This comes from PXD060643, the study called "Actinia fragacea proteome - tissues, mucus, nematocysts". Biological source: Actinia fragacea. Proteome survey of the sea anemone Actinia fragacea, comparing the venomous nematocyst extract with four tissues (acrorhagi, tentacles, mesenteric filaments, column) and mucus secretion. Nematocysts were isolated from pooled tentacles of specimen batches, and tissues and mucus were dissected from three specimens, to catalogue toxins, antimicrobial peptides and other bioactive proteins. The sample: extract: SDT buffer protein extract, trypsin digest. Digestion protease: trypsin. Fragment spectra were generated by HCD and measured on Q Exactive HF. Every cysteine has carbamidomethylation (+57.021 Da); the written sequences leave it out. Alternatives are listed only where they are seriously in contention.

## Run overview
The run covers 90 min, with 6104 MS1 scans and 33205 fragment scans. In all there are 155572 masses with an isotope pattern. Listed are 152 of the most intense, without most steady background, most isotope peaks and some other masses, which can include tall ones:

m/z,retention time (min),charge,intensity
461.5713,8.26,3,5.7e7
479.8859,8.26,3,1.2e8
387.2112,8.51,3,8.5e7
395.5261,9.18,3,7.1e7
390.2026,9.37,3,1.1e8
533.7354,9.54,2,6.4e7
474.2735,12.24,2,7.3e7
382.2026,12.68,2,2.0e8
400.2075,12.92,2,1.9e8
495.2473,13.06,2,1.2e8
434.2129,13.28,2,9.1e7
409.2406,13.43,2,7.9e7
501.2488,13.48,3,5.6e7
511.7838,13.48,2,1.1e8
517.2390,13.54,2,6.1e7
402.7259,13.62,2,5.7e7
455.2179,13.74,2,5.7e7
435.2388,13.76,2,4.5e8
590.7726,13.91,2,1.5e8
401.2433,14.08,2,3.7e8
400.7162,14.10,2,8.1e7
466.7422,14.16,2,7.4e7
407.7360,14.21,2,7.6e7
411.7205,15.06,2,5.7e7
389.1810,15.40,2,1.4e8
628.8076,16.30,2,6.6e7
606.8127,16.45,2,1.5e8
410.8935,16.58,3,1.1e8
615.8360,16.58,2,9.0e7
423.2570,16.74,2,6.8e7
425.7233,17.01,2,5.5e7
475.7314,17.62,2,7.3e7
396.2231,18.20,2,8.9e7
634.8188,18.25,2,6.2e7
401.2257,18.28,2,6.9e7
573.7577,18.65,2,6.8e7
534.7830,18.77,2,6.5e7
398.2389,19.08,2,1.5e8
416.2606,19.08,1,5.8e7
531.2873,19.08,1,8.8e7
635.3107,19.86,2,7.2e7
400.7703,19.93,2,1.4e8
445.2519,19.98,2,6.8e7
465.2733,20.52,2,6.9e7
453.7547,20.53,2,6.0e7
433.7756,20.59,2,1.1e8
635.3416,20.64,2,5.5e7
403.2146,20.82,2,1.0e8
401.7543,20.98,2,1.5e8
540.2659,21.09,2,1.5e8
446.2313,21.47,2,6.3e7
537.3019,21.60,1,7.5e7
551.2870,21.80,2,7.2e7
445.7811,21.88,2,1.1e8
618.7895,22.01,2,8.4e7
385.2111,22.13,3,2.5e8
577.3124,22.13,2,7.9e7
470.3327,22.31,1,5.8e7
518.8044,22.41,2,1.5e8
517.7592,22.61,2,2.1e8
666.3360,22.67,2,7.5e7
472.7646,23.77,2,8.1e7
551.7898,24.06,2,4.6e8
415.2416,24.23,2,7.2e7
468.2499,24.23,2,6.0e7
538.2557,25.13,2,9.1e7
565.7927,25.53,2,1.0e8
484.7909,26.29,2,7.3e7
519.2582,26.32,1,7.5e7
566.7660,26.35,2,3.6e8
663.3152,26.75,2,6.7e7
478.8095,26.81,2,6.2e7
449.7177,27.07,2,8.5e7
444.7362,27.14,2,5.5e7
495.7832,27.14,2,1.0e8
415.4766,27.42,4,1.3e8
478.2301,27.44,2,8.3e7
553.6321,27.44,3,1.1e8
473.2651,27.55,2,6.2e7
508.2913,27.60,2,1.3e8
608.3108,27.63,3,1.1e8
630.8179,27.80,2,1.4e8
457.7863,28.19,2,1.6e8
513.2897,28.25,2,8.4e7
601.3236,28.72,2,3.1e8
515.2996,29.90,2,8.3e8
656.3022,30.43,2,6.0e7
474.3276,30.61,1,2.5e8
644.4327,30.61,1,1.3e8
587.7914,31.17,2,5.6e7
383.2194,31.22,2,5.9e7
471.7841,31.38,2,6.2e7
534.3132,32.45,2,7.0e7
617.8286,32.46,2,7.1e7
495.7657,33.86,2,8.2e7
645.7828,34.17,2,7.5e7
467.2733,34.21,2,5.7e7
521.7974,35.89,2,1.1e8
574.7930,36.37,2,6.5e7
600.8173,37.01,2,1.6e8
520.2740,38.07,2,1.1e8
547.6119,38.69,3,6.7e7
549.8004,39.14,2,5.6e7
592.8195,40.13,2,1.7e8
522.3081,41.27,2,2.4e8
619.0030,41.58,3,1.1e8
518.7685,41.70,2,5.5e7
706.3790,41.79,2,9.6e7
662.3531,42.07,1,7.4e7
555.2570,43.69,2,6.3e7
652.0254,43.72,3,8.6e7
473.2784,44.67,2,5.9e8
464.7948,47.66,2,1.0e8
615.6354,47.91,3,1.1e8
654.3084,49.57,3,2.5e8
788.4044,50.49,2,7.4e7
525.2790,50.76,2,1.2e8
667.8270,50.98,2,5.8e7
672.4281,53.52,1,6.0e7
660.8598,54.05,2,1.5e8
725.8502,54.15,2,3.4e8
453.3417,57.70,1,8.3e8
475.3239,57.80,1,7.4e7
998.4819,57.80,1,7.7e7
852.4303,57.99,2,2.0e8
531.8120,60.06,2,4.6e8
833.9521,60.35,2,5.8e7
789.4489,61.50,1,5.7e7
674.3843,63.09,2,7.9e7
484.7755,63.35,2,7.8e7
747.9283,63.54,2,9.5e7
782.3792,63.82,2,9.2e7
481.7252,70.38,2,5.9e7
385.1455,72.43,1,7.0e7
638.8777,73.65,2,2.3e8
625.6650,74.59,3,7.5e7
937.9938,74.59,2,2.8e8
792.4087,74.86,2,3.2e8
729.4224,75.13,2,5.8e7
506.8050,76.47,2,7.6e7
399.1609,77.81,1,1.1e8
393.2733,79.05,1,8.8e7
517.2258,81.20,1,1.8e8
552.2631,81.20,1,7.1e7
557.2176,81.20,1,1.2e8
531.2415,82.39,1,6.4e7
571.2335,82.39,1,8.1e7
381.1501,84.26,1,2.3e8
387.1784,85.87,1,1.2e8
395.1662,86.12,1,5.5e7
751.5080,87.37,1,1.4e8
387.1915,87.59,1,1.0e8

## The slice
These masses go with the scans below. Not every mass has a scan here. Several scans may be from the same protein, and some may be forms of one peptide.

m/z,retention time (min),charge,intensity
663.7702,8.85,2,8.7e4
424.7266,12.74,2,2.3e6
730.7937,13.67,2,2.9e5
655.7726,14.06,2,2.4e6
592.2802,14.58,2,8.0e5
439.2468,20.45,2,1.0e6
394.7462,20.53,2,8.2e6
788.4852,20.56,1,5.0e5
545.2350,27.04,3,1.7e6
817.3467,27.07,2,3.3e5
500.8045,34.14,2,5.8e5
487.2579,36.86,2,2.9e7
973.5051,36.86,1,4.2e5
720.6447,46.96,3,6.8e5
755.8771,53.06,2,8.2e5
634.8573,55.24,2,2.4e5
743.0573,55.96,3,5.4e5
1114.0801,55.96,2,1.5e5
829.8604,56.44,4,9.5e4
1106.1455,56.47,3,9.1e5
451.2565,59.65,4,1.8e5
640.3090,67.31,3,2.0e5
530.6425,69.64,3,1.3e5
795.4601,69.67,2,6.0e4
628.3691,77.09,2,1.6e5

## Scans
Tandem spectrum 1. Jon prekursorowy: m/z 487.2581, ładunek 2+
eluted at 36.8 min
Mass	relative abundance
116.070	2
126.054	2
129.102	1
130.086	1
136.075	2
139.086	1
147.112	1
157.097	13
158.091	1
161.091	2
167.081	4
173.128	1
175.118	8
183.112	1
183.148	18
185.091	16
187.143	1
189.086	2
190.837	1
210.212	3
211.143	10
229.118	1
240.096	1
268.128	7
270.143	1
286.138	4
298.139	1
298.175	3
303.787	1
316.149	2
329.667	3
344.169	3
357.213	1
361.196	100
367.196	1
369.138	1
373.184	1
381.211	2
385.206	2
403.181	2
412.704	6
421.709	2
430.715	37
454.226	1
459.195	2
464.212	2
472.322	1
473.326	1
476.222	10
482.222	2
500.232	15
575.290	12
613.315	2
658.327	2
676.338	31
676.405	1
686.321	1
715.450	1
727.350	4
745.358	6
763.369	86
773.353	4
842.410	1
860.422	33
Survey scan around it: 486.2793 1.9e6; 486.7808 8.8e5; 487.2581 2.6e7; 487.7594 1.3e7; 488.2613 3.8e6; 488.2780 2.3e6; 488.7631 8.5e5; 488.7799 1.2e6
Leading candidate: LPSTVDWR
Match probability: 0.99
Assigned peaks: 361.196 is y2, 763.369 is y6, 430.715 is y7²⁺, 860.422 is y7, 676.338 is y5, 183.148 is a2, 185.091 is internal PS, 500.232 is internal PSTVD, 157.097 is internal PS-CO, 575.290 is y4, 211.143 is b2, 476.222 is y3, 175.118 is y1, 268.128 is internal PST-H2O, 745.358 is y6-H2O, 286.138 is internal PST, 167.081 is internal PS-H2O, 344.169 is y2-NH3, 298.175 is b3, 329.667 is y5-H2O²⁺, 459.195 is y3-NH3, 403.181 is internal STVD, 421.709 is y7-H2O²⁺, 189.086 is internal ST, 658.327 is y5-H2O, 161.091 is internal ST-CO, 381.211 is b4-H2O, 385.206 is internal PSTV, 316.149 is internal TVD, 613.315 is b6, 158.091 is y1-NH3, 842.410 is y7-H2O, 298.139 is internal TVD-H2O, 373.184 is y6-H2O²⁺

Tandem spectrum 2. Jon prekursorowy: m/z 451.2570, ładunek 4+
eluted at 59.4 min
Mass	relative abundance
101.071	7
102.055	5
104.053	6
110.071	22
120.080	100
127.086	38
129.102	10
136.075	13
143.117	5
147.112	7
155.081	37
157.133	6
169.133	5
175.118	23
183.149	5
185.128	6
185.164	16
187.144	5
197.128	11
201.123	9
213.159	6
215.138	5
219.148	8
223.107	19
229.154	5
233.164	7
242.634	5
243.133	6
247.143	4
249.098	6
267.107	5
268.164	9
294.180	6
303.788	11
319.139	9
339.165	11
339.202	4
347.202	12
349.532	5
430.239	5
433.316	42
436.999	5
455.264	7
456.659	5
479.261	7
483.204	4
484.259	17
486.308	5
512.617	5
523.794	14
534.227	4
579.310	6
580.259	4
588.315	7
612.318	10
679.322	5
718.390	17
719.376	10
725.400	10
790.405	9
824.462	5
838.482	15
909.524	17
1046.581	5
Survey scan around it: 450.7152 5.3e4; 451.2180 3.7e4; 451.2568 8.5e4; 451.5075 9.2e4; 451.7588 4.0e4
Leading candidate: GPLVFLEHALIQHATR
Match probability: 0.99
Assigned peaks: 120.080 is immonium F, 127.086 is a2, 155.081 is b2, 175.118 is y1, 110.071 is immonium H, 484.259 is y4, 718.390 is y12²⁺, 909.524 is y8, 185.164 is internal LV-CO, 838.482 is y7, 523.794 is y9²⁺, 347.202 is y3, 725.400 is y6, 612.318 is y5, 268.164 is b3, 219.148 is internal VF-CO, 479.261 is y12³⁺, 101.071 is immonium Q, 588.315 is y10²⁺, 455.264 is y8²⁺, 185.128 is internal AL, 157.133 is internal AL-CO, 213.159 is internal LV, 243.133 is internal LE, 579.310 is y10-H2O²⁺, 249.098 is internal EH-H2O, 242.634 is y4²⁺, 267.107 is internal EH, 215.138 is internal LE-CO, 824.462 is y14²⁺, 430.239 is y11³⁺, 1046.581 is y9, 102.055 is immonium E, 349.532 is y9³⁺, 436.999 is y15⁴⁺, 247.143 is internal VF

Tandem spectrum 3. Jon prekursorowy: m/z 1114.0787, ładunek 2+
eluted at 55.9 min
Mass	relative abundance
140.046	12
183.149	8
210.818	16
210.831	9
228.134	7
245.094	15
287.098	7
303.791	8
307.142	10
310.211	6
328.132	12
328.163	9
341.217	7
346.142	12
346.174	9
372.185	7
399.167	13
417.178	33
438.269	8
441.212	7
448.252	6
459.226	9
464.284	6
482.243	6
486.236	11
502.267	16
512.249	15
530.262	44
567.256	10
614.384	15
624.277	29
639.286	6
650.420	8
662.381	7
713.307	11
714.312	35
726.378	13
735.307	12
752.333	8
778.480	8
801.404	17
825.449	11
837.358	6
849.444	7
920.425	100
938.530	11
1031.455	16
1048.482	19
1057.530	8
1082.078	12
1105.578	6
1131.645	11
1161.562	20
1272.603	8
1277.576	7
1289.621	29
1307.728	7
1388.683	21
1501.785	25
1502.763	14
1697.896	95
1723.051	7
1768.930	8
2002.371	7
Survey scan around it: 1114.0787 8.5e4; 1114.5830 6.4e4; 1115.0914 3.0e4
Leading candidate: IPMTAPVLNQIQPAQGPYCK at M+1
Match probability: 0.85
Close rivals: IPMTAPVLN(deam)QIQPAQGPYCK - 0.05
Assigned peaks, taking the likeliest candidate: 920.425 is y8, 624.277 is y5, 1289.621 is y11, 1161.562 is y10, 1048.482 is y9, 1031.455 is y9-NH3, 735.307 is y6-NH3, 307.142 is y2, 567.256 is y4, 752.333 is y6, 183.149 is a2, 1272.603 is y11-NH3, 310.211 is internal PVL

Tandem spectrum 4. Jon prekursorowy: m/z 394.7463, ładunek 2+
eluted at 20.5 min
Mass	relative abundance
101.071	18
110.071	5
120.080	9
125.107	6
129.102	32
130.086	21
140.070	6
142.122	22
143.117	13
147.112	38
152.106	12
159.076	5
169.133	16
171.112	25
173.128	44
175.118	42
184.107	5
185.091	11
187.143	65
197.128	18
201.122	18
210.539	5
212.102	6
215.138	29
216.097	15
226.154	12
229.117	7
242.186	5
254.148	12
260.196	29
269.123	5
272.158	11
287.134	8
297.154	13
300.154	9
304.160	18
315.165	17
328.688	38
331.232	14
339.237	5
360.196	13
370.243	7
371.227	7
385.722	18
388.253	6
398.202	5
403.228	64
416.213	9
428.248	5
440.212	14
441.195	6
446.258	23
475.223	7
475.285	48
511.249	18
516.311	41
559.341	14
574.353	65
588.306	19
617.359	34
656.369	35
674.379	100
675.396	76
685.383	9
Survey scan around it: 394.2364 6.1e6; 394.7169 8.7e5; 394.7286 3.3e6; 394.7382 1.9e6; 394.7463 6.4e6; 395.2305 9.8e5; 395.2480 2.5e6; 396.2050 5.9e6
Leading candidate: LTVSQIK
Match probability: 0.99
Assigned peaks: 675.396 is y6, 187.143 is a2, 574.353 is y5, 475.285 is y4, 147.112 is y1, 129.102 is y1-H2O, 215.138 is b2, 260.196 is y2, 130.086 is y1-NH3, 197.128 is b2-H2O, 101.071 is immonium Q, 315.165 is internal VSQ, 297.154 is internal VSQ-H2O, 416.213 is internal TVSQ, 371.227 is y3-NH3, 370.243 is y3-H2O, 388.253 is y3, 242.186 is y2-H2O, 428.248 is internal VSQI

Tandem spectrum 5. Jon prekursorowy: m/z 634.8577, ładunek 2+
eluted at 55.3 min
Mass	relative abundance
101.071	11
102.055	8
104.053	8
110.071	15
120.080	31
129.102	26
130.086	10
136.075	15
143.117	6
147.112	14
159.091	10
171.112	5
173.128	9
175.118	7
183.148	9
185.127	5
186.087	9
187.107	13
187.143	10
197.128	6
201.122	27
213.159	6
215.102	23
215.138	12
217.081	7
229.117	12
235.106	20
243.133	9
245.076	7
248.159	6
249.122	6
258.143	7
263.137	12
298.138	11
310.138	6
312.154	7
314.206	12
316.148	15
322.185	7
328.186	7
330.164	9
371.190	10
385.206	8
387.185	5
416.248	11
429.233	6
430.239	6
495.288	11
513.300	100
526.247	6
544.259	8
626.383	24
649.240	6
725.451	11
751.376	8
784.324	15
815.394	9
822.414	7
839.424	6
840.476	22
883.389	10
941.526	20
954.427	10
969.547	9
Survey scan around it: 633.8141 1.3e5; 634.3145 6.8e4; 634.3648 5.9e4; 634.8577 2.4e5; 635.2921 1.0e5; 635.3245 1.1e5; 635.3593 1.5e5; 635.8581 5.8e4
Leading candidate: VDLTDVLPPATK
Match probability: 0.99
Assigned peaks: 513.300 is y5, 129.102 is y1-H2O, 626.383 is y6, 215.102 is b2, 840.476 is y8, 941.526 is y9, 316.148 is internal TDV, 147.112 is y1, 187.107 is a2, 495.288 is y5-H2O, 298.138 is internal TDV-H2O, 725.451 is y7, 416.248 is y4, 130.086 is y1-NH3, 330.164 is internal DLT, 544.259 is b5, 312.154 is internal DLT-H2O, 328.186 is b3, 526.247 is b5-H2O, 429.233 is b4, 248.159 is y2

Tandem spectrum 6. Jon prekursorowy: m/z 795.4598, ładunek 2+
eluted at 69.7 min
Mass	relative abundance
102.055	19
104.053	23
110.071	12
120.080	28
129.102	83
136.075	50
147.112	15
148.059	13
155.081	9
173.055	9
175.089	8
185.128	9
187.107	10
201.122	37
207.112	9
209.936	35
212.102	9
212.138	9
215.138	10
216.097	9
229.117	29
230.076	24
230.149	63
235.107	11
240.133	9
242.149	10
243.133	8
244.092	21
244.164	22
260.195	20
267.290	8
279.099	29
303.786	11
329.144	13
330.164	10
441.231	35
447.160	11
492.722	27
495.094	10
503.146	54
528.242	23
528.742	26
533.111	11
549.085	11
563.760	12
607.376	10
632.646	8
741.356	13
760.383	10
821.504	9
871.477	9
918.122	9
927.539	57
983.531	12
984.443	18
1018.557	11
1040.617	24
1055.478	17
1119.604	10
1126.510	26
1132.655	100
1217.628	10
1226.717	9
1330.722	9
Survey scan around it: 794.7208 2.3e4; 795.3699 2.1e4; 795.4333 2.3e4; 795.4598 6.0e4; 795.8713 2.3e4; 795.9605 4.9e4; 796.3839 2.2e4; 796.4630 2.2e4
Leading candidate: DITKPVDTLYAILK
Match probability: 0.99
Assigned peaks: 1132.655 is y10, 129.102 is y1-H2O, 136.075 is immonium Y, 201.122 is a2, 441.231 is b4-NH3, 229.117 is b2, 260.195 is y2, 147.112 is y1, 983.531 is b9, 1217.628 is b11, 607.376 is y5, 330.164 is b3, 1330.722 is b12, 821.504 is y7

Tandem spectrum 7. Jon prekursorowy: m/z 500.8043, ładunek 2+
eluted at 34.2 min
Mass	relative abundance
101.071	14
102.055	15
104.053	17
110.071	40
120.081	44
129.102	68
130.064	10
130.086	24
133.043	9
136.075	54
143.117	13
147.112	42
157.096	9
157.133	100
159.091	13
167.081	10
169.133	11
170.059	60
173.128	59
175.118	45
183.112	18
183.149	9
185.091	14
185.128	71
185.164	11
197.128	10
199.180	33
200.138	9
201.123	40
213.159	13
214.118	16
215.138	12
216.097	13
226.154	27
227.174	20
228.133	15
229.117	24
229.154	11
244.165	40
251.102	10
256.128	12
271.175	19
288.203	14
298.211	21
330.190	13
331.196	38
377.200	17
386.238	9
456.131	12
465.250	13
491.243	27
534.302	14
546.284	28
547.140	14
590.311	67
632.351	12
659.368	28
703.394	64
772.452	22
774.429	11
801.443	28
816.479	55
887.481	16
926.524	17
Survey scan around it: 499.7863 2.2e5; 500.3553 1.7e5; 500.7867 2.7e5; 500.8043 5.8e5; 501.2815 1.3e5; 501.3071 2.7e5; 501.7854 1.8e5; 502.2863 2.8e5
Leading candidate: ALLIVNTEK
Match probability: 0.95
Assigned peaks: 157.133 is a2, 185.128 is b2, 129.102 is y1-H2O, 590.311 is y5, 703.394 is y6, 816.479 is y7, 147.112 is y1, 491.243 is y4, 130.086 is y1-NH3, 298.211 is b3, 377.200 is y3, 102.055 is immonium E

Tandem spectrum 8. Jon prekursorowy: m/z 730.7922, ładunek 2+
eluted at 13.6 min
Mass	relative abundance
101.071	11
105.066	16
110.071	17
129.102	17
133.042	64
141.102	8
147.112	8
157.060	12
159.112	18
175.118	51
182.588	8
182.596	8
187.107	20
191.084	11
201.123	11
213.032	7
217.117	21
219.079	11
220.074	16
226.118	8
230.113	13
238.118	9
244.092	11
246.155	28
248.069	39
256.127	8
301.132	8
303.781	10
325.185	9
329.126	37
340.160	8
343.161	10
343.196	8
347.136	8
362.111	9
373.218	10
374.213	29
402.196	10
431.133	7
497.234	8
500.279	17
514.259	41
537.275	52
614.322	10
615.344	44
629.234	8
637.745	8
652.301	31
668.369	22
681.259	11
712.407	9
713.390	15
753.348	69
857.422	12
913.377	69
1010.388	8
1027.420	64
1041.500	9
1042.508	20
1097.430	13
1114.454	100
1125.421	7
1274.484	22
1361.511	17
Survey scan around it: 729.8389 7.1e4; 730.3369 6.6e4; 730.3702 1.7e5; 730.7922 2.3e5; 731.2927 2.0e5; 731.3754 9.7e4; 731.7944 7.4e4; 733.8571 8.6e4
Leading candidate: VSCSNCTDYQAR
Match probability: 0.99
Assigned peaks: 1114.454 is y9, 753.348 is y6, 913.377 is y7, 1027.420 is y8, 133.042 is immonium C(cam), 537.275 is y4, 175.118 is y1, 248.069 is internal SC, 329.126 is b3-H2O, 652.301 is y5, 374.213 is y3, 246.155 is y2, 1274.484 is y10, 187.107 is b2, 159.112 is a2, 1361.511 is y11, 220.074 is internal SC-CO, 1097.430 is y9-NH3, 101.071 is immonium Q, 681.259 is y11²⁺, 362.111 is internal CSN, 637.745 is y10²⁺, 1010.388 is y8-NH3, 347.136 is b3, 629.234 is y10-NH3²⁺

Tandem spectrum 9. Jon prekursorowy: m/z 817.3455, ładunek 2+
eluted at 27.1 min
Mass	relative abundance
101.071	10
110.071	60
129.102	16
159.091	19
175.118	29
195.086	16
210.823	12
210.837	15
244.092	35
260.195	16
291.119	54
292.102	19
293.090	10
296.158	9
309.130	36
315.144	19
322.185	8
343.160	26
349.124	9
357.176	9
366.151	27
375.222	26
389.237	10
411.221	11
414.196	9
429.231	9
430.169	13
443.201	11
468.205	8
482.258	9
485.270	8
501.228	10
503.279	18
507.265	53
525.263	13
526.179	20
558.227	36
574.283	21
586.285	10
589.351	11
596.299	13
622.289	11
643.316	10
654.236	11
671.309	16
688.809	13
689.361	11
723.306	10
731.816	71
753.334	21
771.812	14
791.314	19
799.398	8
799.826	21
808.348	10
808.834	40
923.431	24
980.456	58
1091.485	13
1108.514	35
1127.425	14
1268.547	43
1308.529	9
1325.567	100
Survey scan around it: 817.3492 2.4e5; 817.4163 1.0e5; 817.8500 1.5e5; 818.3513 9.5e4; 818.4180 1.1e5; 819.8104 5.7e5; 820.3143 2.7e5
Leading candidate: GNHGCQGGLMDNAFR
Match probability: 0.99
Assigned peaks: 1325.567 is y12, 731.816 is y13²⁺, 110.071 is immonium H, 980.456 is y9, 291.119 is b3-H2O, 507.265 is y4, 1268.547 is y11, 808.834 is parent-NH3²⁺, 309.130 is b3, 1108.514 is y10, 175.118 is y1, 366.151 is b4, 923.431 is y8, 753.334 is y6, 526.179 is b5, 292.102 is b3-NH3, 195.086 is internal HG, 1127.425 is b11, 1091.485 is y10-NH3, 622.289 is y5, 654.236 is b6, 808.348 is parent-H2O²⁺, 101.071 is immonium Q, 723.306 is y13-NH3²⁺, 349.124 is b4-NH3, 1308.529 is y12-NH3, 322.185 is y2

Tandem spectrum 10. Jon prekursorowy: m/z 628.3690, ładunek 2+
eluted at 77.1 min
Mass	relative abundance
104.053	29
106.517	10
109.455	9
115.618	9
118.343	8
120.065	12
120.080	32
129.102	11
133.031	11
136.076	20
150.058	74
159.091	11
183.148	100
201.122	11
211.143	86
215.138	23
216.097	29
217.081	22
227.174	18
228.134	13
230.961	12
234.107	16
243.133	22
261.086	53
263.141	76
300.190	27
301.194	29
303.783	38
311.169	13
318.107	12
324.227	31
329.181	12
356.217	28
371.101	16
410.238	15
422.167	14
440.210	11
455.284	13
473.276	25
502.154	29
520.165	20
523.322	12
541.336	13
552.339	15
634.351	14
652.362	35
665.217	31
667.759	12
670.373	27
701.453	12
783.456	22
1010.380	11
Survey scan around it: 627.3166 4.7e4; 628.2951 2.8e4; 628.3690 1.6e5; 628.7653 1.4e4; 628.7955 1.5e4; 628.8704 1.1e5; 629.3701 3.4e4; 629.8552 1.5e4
Leading candidate: EILVNTIPILM
Match probability: 0.99
Assigned peaks: 263.141 is y2, 150.058 is y1, 652.362 is b6-H2O, 324.227 is internal IPI, 104.053 is immonium M, 356.217 is b3, 670.373 is b6, 473.276 is y4, 215.138 is a2, 783.456 is b7, 243.133 is b2, 311.169 is internal NTI-H2O, 455.284 is b4, 329.181 is internal NTI

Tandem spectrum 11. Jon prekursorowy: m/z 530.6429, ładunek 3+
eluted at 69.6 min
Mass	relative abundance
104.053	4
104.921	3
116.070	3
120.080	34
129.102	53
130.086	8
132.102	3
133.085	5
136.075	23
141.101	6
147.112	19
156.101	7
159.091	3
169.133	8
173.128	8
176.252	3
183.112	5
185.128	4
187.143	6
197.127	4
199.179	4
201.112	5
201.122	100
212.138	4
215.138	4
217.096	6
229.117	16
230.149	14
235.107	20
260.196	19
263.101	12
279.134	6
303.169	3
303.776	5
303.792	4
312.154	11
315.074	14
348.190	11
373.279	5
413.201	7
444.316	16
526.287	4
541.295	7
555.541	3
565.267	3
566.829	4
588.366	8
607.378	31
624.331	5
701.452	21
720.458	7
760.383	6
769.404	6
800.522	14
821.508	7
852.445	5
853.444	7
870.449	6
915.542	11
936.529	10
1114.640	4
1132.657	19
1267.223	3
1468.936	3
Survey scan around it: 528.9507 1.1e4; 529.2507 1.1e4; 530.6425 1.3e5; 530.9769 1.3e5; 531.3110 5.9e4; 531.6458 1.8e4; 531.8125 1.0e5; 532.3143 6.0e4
Same neutral mass as scan 6, in a different charge state and at about the same time. Shared peaks include scan 6's b2, y1, y2, y5, y7 and y10.
Leading candidate: DITKPVDTLYAILK
Match probability: 0.99
Assigned peaks: 201.122 is a2, 129.102 is y1-H2O, 607.378 is y5, 136.075 is immonium Y, 235.107 is internal YA, 147.112 is y1, 260.196 is y2, 1132.657 is y10, 444.316 is y4, 229.117 is b2, 230.149 is internal TK, 348.190 is internal LYA, 312.154 is b3-H2O, 936.529 is y8, 169.133 is internal PV-CO, 130.086 is y1-NH3, 720.458 is y6, 821.508 is y7, 413.201 is internal PVDT, 769.404 is b7, 187.143 is y3²⁺, 870.449 is b8, 373.279 is y3, 852.445 is b8-H2O, 197.127 is internal PV, 1114.640 is y10-H2O, 185.128 is internal AI, 566.829 is y10²⁺, 215.138 is internal IT, 212.138 is internal TK-H2O, 526.287 is internal PVDTL

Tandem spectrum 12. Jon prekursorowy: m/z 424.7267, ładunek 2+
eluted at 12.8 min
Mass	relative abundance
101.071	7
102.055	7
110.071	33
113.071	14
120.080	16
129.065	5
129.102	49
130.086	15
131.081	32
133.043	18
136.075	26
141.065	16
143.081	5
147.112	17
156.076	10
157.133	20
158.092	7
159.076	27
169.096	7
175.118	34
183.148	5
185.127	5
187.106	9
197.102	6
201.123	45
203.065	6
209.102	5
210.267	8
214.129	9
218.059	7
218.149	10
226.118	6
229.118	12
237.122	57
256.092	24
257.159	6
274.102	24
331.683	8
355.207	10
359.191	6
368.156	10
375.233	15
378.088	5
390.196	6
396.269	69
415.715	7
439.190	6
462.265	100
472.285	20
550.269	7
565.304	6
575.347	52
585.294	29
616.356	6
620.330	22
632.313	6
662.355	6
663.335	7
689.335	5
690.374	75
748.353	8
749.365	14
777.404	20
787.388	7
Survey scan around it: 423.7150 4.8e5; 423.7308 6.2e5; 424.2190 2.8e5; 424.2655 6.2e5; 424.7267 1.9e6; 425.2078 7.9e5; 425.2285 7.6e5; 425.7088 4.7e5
Leading candidate: ASDISTVR
Match probability: 0.99
Assigned peaks: 462.265 is y4, 690.374 is y6, 575.347 is y5, 175.118 is y1, 131.081 is a2, 159.076 is b2, 256.092 is b3-H2O, 274.102 is b3, 777.404 is y7, 141.065 is b2-H2O, 375.233 is y3, 158.092 is y1-NH3, 257.159 is y2-NH3

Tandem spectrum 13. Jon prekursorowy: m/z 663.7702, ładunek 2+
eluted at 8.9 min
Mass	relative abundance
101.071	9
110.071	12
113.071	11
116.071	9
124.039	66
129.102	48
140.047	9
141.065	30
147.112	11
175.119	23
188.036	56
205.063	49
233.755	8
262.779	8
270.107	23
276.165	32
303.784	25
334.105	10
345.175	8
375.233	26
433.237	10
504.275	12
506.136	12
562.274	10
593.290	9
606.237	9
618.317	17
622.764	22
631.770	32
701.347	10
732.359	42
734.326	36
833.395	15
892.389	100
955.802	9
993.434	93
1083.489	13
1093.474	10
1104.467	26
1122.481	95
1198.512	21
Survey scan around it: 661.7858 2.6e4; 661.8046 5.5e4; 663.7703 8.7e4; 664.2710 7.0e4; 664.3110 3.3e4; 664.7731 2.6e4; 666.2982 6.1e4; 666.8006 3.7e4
Leading candidate: GM(ox)ETCNNEVTR
Match probability: 0.99
Assigned peaks: 892.389 is y7, 1122.481 is y9, 993.434 is y8, 205.063 is b2, 732.359 is y6, 631.770 is parent-CH4SO²⁺, 276.165 is y2, 141.065 is b2-CH4SO, 375.233 is y3, 1104.467 is y9-H2O, 175.119 is y1, 270.107 is b3-CH4SO, 618.317 is y5, 504.275 is y4, 334.105 is b3

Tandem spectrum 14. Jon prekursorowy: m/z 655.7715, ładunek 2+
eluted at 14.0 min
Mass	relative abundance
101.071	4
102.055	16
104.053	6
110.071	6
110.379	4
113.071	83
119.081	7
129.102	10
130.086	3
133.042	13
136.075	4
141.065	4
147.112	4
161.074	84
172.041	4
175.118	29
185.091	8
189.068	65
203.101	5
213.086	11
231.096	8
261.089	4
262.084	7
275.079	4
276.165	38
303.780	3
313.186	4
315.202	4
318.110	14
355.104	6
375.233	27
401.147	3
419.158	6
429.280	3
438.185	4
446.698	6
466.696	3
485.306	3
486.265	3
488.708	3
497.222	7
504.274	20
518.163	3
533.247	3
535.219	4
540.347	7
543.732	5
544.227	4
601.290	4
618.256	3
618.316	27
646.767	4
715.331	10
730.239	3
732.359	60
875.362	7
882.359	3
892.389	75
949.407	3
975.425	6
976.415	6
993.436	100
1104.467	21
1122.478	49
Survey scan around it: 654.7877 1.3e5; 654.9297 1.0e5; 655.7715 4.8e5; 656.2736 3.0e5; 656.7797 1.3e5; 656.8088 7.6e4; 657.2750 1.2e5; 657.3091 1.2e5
Compared with scan 13, the neutral mass is about 16.00 Da lighter. The peaks in common include that scan's y2, y3, y4, y5, y6, y7, y8 and y9. Shifted by that mass: that scan's b2 to 189.068, b3 to 318.110.
Leading candidate: GMETCNNEVTR
Match probability: 0.90
Assigned peaks: 993.436 is y8, 161.074 is a2, 892.389 is y7, 189.068 is b2, 732.359 is y6, 1122.478 is y9, 276.165 is y2, 175.118 is y1, 618.316 is y5, 375.233 is y3, 1104.467 is y9-H2O, 504.274 is y4, 102.055 is immonium E, 318.110 is b3, 133.042 is immonium C(cam), 213.086 is internal ET-H2O, 715.331 is y6-NH3, 231.096 is internal ET, 497.222 is y8²⁺, 875.362 is y7-NH3, 262.084 is internal TC, 104.053 is immonium M, 446.698 is y7²⁺, 976.415 is y8-NH3, 975.425 is y8-H2O, 419.158 is b4, 203.101 is internal ET-CO, 646.767 is parent-H2O²⁺, 275.079 is internal CN, 601.290 is y5-NH3, 261.089 is internal ME, 438.185 is y7-NH3²⁺, 486.265 is y4-H2O, 618.256 is y10-H2O²⁺, 401.147 is b4-H2O, 518.163 is internal CNNE, 488.708 is y8-NH3²⁺

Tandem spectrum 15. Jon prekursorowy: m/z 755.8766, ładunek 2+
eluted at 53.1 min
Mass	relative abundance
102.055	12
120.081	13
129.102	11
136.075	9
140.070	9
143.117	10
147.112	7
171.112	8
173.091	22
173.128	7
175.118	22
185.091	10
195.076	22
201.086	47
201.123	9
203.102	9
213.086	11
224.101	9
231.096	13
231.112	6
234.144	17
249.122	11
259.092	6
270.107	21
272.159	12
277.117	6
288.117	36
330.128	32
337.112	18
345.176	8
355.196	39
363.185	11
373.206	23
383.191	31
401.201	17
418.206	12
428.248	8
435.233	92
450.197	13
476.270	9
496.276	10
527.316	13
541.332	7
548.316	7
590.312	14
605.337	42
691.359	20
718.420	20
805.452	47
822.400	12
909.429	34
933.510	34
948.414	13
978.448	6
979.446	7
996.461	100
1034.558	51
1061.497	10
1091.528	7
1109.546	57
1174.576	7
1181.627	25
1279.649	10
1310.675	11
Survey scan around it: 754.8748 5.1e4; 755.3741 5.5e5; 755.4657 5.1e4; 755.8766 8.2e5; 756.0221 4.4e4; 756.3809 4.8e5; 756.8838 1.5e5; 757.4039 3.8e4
Leading candidate: AEEFTQSLGIPYR
Match probability: 0.99
Assigned peaks: 435.233 is y3, 1034.558 is y9, 805.452 is y7, 201.086 is b2, 605.337 is y5, 933.510 is y8, 330.128 is b3, 1181.627 is y10, 175.118 is y1, 173.091 is a2, 718.420 is y6, 120.081 is immonium F, 418.206 is y3-NH3, 102.055 is immonium E, 1310.675 is y11, 136.075 is immonium Y, 548.316 is y4

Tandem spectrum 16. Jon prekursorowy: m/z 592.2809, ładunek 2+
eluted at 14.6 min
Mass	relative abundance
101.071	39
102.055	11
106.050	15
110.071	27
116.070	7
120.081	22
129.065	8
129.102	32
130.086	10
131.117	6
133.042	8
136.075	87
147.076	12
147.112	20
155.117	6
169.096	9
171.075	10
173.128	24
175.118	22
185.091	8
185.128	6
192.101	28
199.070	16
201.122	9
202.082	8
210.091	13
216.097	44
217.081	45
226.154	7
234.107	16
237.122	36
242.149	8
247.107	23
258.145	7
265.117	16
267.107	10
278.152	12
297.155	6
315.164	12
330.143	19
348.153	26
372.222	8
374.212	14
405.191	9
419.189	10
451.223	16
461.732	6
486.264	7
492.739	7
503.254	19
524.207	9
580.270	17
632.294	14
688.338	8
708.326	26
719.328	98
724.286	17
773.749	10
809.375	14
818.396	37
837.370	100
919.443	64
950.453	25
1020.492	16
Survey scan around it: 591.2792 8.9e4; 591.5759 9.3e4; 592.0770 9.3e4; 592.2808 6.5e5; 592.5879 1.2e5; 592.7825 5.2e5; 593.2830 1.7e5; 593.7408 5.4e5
Leading candidate: YTTVSEEAQR
Match probability: 0.99
Assigned peaks: 719.328 is y6, 136.075 is immonium Y, 919.443 is y8, 101.071 is immonium Q, 818.396 is y7, 237.122 is a2, 348.153 is b3-H2O, 247.107 is b2-H2O, 175.118 is y1, 503.254 is y4, 451.223 is y8-H2O²⁺, 265.117 is b2, 1020.492 is y9, 632.294 is y5, 374.212 is y3, 102.055 is immonium E

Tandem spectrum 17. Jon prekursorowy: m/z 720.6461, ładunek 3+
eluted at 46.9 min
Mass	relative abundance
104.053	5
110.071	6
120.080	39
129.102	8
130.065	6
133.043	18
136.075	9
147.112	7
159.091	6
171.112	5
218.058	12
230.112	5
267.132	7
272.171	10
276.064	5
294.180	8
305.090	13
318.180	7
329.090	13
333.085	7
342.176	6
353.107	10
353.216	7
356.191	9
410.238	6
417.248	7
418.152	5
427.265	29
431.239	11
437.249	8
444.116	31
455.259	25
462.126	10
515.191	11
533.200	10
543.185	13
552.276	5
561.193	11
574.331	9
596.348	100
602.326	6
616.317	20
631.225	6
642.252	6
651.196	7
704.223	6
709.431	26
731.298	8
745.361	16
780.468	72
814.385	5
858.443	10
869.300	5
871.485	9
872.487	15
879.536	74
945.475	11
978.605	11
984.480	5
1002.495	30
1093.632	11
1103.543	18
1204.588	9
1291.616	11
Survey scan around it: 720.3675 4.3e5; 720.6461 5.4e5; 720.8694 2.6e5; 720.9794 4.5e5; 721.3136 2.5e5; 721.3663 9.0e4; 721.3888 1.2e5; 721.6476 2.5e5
Leading candidate: CGSCWAFSTTGSLEGQHFK
Match probability: 0.99
Assigned peaks: 120.080 is immonium F, 1002.495 is y9, 616.317 is y5, 1103.543 is y10, 133.043 is a1, 745.361 is y6, 305.090 is b3, 218.058 is b2, 945.475 is y8, 431.239 is y3, 1291.616 is y12, 858.443 is y7, 1204.588 is y11, 294.180 is y2, 129.102 is y1-H2O, 651.196 is b5, 147.112 is y1, 159.091 is immonium W, 110.071 is immonium H, 704.223 is b6-H2O, 869.300 is b7, 552.276 is y10²⁺, 418.152 is internal CWA, 984.480 is y9-H2O

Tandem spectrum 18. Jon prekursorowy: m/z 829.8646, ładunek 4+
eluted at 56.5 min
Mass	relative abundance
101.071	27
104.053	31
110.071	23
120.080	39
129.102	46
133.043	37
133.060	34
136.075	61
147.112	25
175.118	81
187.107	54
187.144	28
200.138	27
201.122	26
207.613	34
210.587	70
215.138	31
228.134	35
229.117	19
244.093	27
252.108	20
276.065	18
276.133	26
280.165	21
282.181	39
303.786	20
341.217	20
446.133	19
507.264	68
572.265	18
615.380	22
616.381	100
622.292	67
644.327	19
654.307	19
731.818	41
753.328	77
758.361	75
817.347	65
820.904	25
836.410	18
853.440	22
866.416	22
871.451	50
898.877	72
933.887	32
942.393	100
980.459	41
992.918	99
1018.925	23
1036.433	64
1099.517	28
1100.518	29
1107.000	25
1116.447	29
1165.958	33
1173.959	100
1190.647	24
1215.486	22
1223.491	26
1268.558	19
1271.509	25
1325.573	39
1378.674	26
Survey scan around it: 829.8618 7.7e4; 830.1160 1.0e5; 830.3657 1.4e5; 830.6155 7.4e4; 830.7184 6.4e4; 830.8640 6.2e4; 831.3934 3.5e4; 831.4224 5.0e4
Compared with scan 9, the neutral mass is about 1682.75 Da heavier. The peaks in common include scan 9's y1, y4, y5, y6, y9, y11, y12 and y13²⁺.
Leading candidate: VSLSEQNLVDCSTSYGNHGCQGGLMDNAFR
Match probability: 0.99
Assigned peaks: 1173.959 is y21²⁺, 942.393 is y17²⁺, 992.918 is y18²⁺, 175.118 is y1, 753.328 is y6, 758.361 is b7, 898.877 is y16²⁺, 507.264 is y4, 622.292 is y5, 817.347 is y15²⁺, 1036.433 is y19²⁺, 136.075 is immonium Y, 187.107 is b2, 871.451 is b8, 980.459 is y9, 731.818 is y13²⁺, 282.181 is b3-H2O, 120.080 is immonium F, 1325.573 is y12, 133.043 is immonium C(cam), 228.134 is internal NL, 933.887 is y17-NH3²⁺, 104.053 is immonium M, 1116.447 is y20²⁺, 101.071 is immonium Q, 200.138 is internal NL-CO, 201.122 is internal SL, 1223.491 is y22²⁺, 1271.509 is y23-NH3²⁺, 110.071 is immonium H, 853.440 is b8-H2O, 866.416 is y7, 252.108 is internal NH, 1268.558 is y11, 644.327 is b6, 276.065 is internal DC

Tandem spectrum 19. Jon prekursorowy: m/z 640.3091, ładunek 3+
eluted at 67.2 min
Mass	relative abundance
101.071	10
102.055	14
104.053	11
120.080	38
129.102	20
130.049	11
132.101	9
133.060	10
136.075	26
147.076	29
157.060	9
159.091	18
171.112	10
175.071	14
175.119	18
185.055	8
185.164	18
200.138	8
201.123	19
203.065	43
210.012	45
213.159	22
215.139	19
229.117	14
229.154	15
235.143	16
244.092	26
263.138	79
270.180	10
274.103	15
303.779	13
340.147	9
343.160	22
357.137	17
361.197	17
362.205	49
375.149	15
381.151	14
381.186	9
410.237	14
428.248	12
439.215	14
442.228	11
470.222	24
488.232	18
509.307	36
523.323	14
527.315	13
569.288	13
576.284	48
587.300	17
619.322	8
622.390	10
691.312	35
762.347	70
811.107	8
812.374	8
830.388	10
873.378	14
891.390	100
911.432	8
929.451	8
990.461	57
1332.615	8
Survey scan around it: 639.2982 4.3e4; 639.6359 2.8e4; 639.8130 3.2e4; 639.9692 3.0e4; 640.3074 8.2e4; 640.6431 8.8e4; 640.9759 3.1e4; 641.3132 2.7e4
Leading candidate: SDATLVDQVVEADSQWR
Match probability: 0.99
Assigned peaks: 891.390 is y7, 762.347 is y6, 990.461 is y8, 576.284 is y4, 203.065 is b2, 691.312 is y5, 244.092 is internal DQ, 470.222 is b5-H2O, 343.160 is internal VDQ, 213.159 is internal LV, 215.139 is internal TL, 201.123 is internal VE-CO, 175.119 is y1, 185.164 is internal LV-CO, 159.091 is immonium W, 488.232 is b5, 587.300 is b6, 357.137 is b4-H2O, 361.197 is y2, 274.103 is b3, 375.149 is b4, 175.071 is a2, 873.378 is y7-H2O, 102.055 is immonium E, 229.117 is internal VE, 569.288 is b6-H2O, 442.228 is internal VDQV, 830.388 is b8, 101.071 is immonium Q, 1332.615 is y11, 911.432 is b9-H2O, 929.451 is b9, 812.374 is b8-H2O, 185.055 is b2-H2O

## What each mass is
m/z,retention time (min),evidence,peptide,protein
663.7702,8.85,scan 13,GM(ox)ETCNNEVTR,serine--tRNA ligase (A0A6P8IA72)
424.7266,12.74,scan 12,ASDISTVR,RNA helicase (A0A6P8HAF5)
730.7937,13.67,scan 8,VSCSNCTDYQAR,serine--tRNA ligase (A0A6P8IA72)
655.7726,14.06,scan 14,GMETCNNEVTR,serine--tRNA ligase (A0A6P8IA72)
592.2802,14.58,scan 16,YTTVSEEAQR,Cathepsin L1-like (A0A6P8I1K0)
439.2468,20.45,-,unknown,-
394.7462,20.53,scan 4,LTVSQIK,serine--tRNA ligase (A0A6P8IA72)
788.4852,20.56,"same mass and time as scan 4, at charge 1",LTVSQIK,serine--tRNA ligase (A0A6P8IA72)
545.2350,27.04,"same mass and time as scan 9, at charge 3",GNHGCQGGLMDNAFR,Cathepsin L1-like (A0A6P8I1K0)
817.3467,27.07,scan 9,GNHGCQGGLMDNAFR,Cathepsin L1-like (A0A6P8I1K0)
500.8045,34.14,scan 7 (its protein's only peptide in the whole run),ALLIVNTEK,Uncharacterized protein LOC116308708 (A0A6P8J4S0) (rests on one peptide)
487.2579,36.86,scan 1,LPSTVDWR,Cathepsin L1-like (A0A6P8I1K0)
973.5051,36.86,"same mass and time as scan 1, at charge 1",LPSTVDWR,Cathepsin L1-like (A0A6P8I1K0)
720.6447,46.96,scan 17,CGSCWAFSTTGSLEGQHFK,Cathepsin L1-like (A0A6P8I1K0)
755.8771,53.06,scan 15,AEEFTQSLGIPYR,serine--tRNA ligase (A0A6P8IA72)
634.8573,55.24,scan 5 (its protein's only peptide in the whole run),VDLTDVLPPATK,U4/U6 small nuclear ribonucleoprotein Prp31 (A0A6P8H6R8) (rests on one peptide)
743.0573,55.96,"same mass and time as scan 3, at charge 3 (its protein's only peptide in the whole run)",IPMTAPVLNQIQPAQGPYCK at M+1,"Ubiquinone biosynthesis monooxygenase COQ6, mitochondrial-like (A0A6P8HBQ5) (rests on one peptide)"
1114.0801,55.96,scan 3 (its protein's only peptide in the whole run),IPMTAPVLNQIQPAQGPYCK at M+1,"Ubiquinone biosynthesis monooxygenase COQ6, mitochondrial-like (A0A6P8HBQ5) (rests on one peptide)"
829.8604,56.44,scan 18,VSLSEQNLVDCSTSYGNHGCQGGLMDNAFR,Cathepsin L1-like (A0A6P8I1K0)
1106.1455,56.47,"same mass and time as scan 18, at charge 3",VSLSEQNLVDCSTSYGNHGCQGGLMDNAFR,Cathepsin L1-like (A0A6P8I1K0)
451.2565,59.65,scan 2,GPLVFLEHALIQHATR,serine--tRNA ligase (A0A6P8IA72)
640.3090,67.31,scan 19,SDATLVDQVVEADSQWR,serine--tRNA ligase (A0A6P8IA72)
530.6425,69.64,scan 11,DITKPVDTLYAILK,RNA helicase (A0A6P8HAF5)
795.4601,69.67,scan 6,DITKPVDTLYAILK,RNA helicase (A0A6P8HAF5)
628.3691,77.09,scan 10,EILVNTIPILM,Exportin-2 (A0A6P8HKY8)

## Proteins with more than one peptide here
- Scans 1, 9, 16, 17 and 18: 5 peptides of Cathepsin L1-like (LOC116295151, A0A6P8I1K0, Actinia tenebrosa). These scans cover residues 37-46, 108-115, 129-147 and 153-182 of its 324 residues.
- Scans 2, 4, 8, 13, 14, 15 and 19: 6 peptides of serine--tRNA ligase (LOC116300296, A0A6P8IA72, Actinia tenebrosa). These scans cover residues 28-44, 99-105, 114-124, 198-213, 345-357 and 390-401 of its 510 residues.
- Scans 6, 11 and 12: 2 peptides of RNA helicase (LOC116289777, A0A6P8HAF5, Actinia tenebrosa). These scans cover residues 169-182 and 765-772 of its 1247 residues.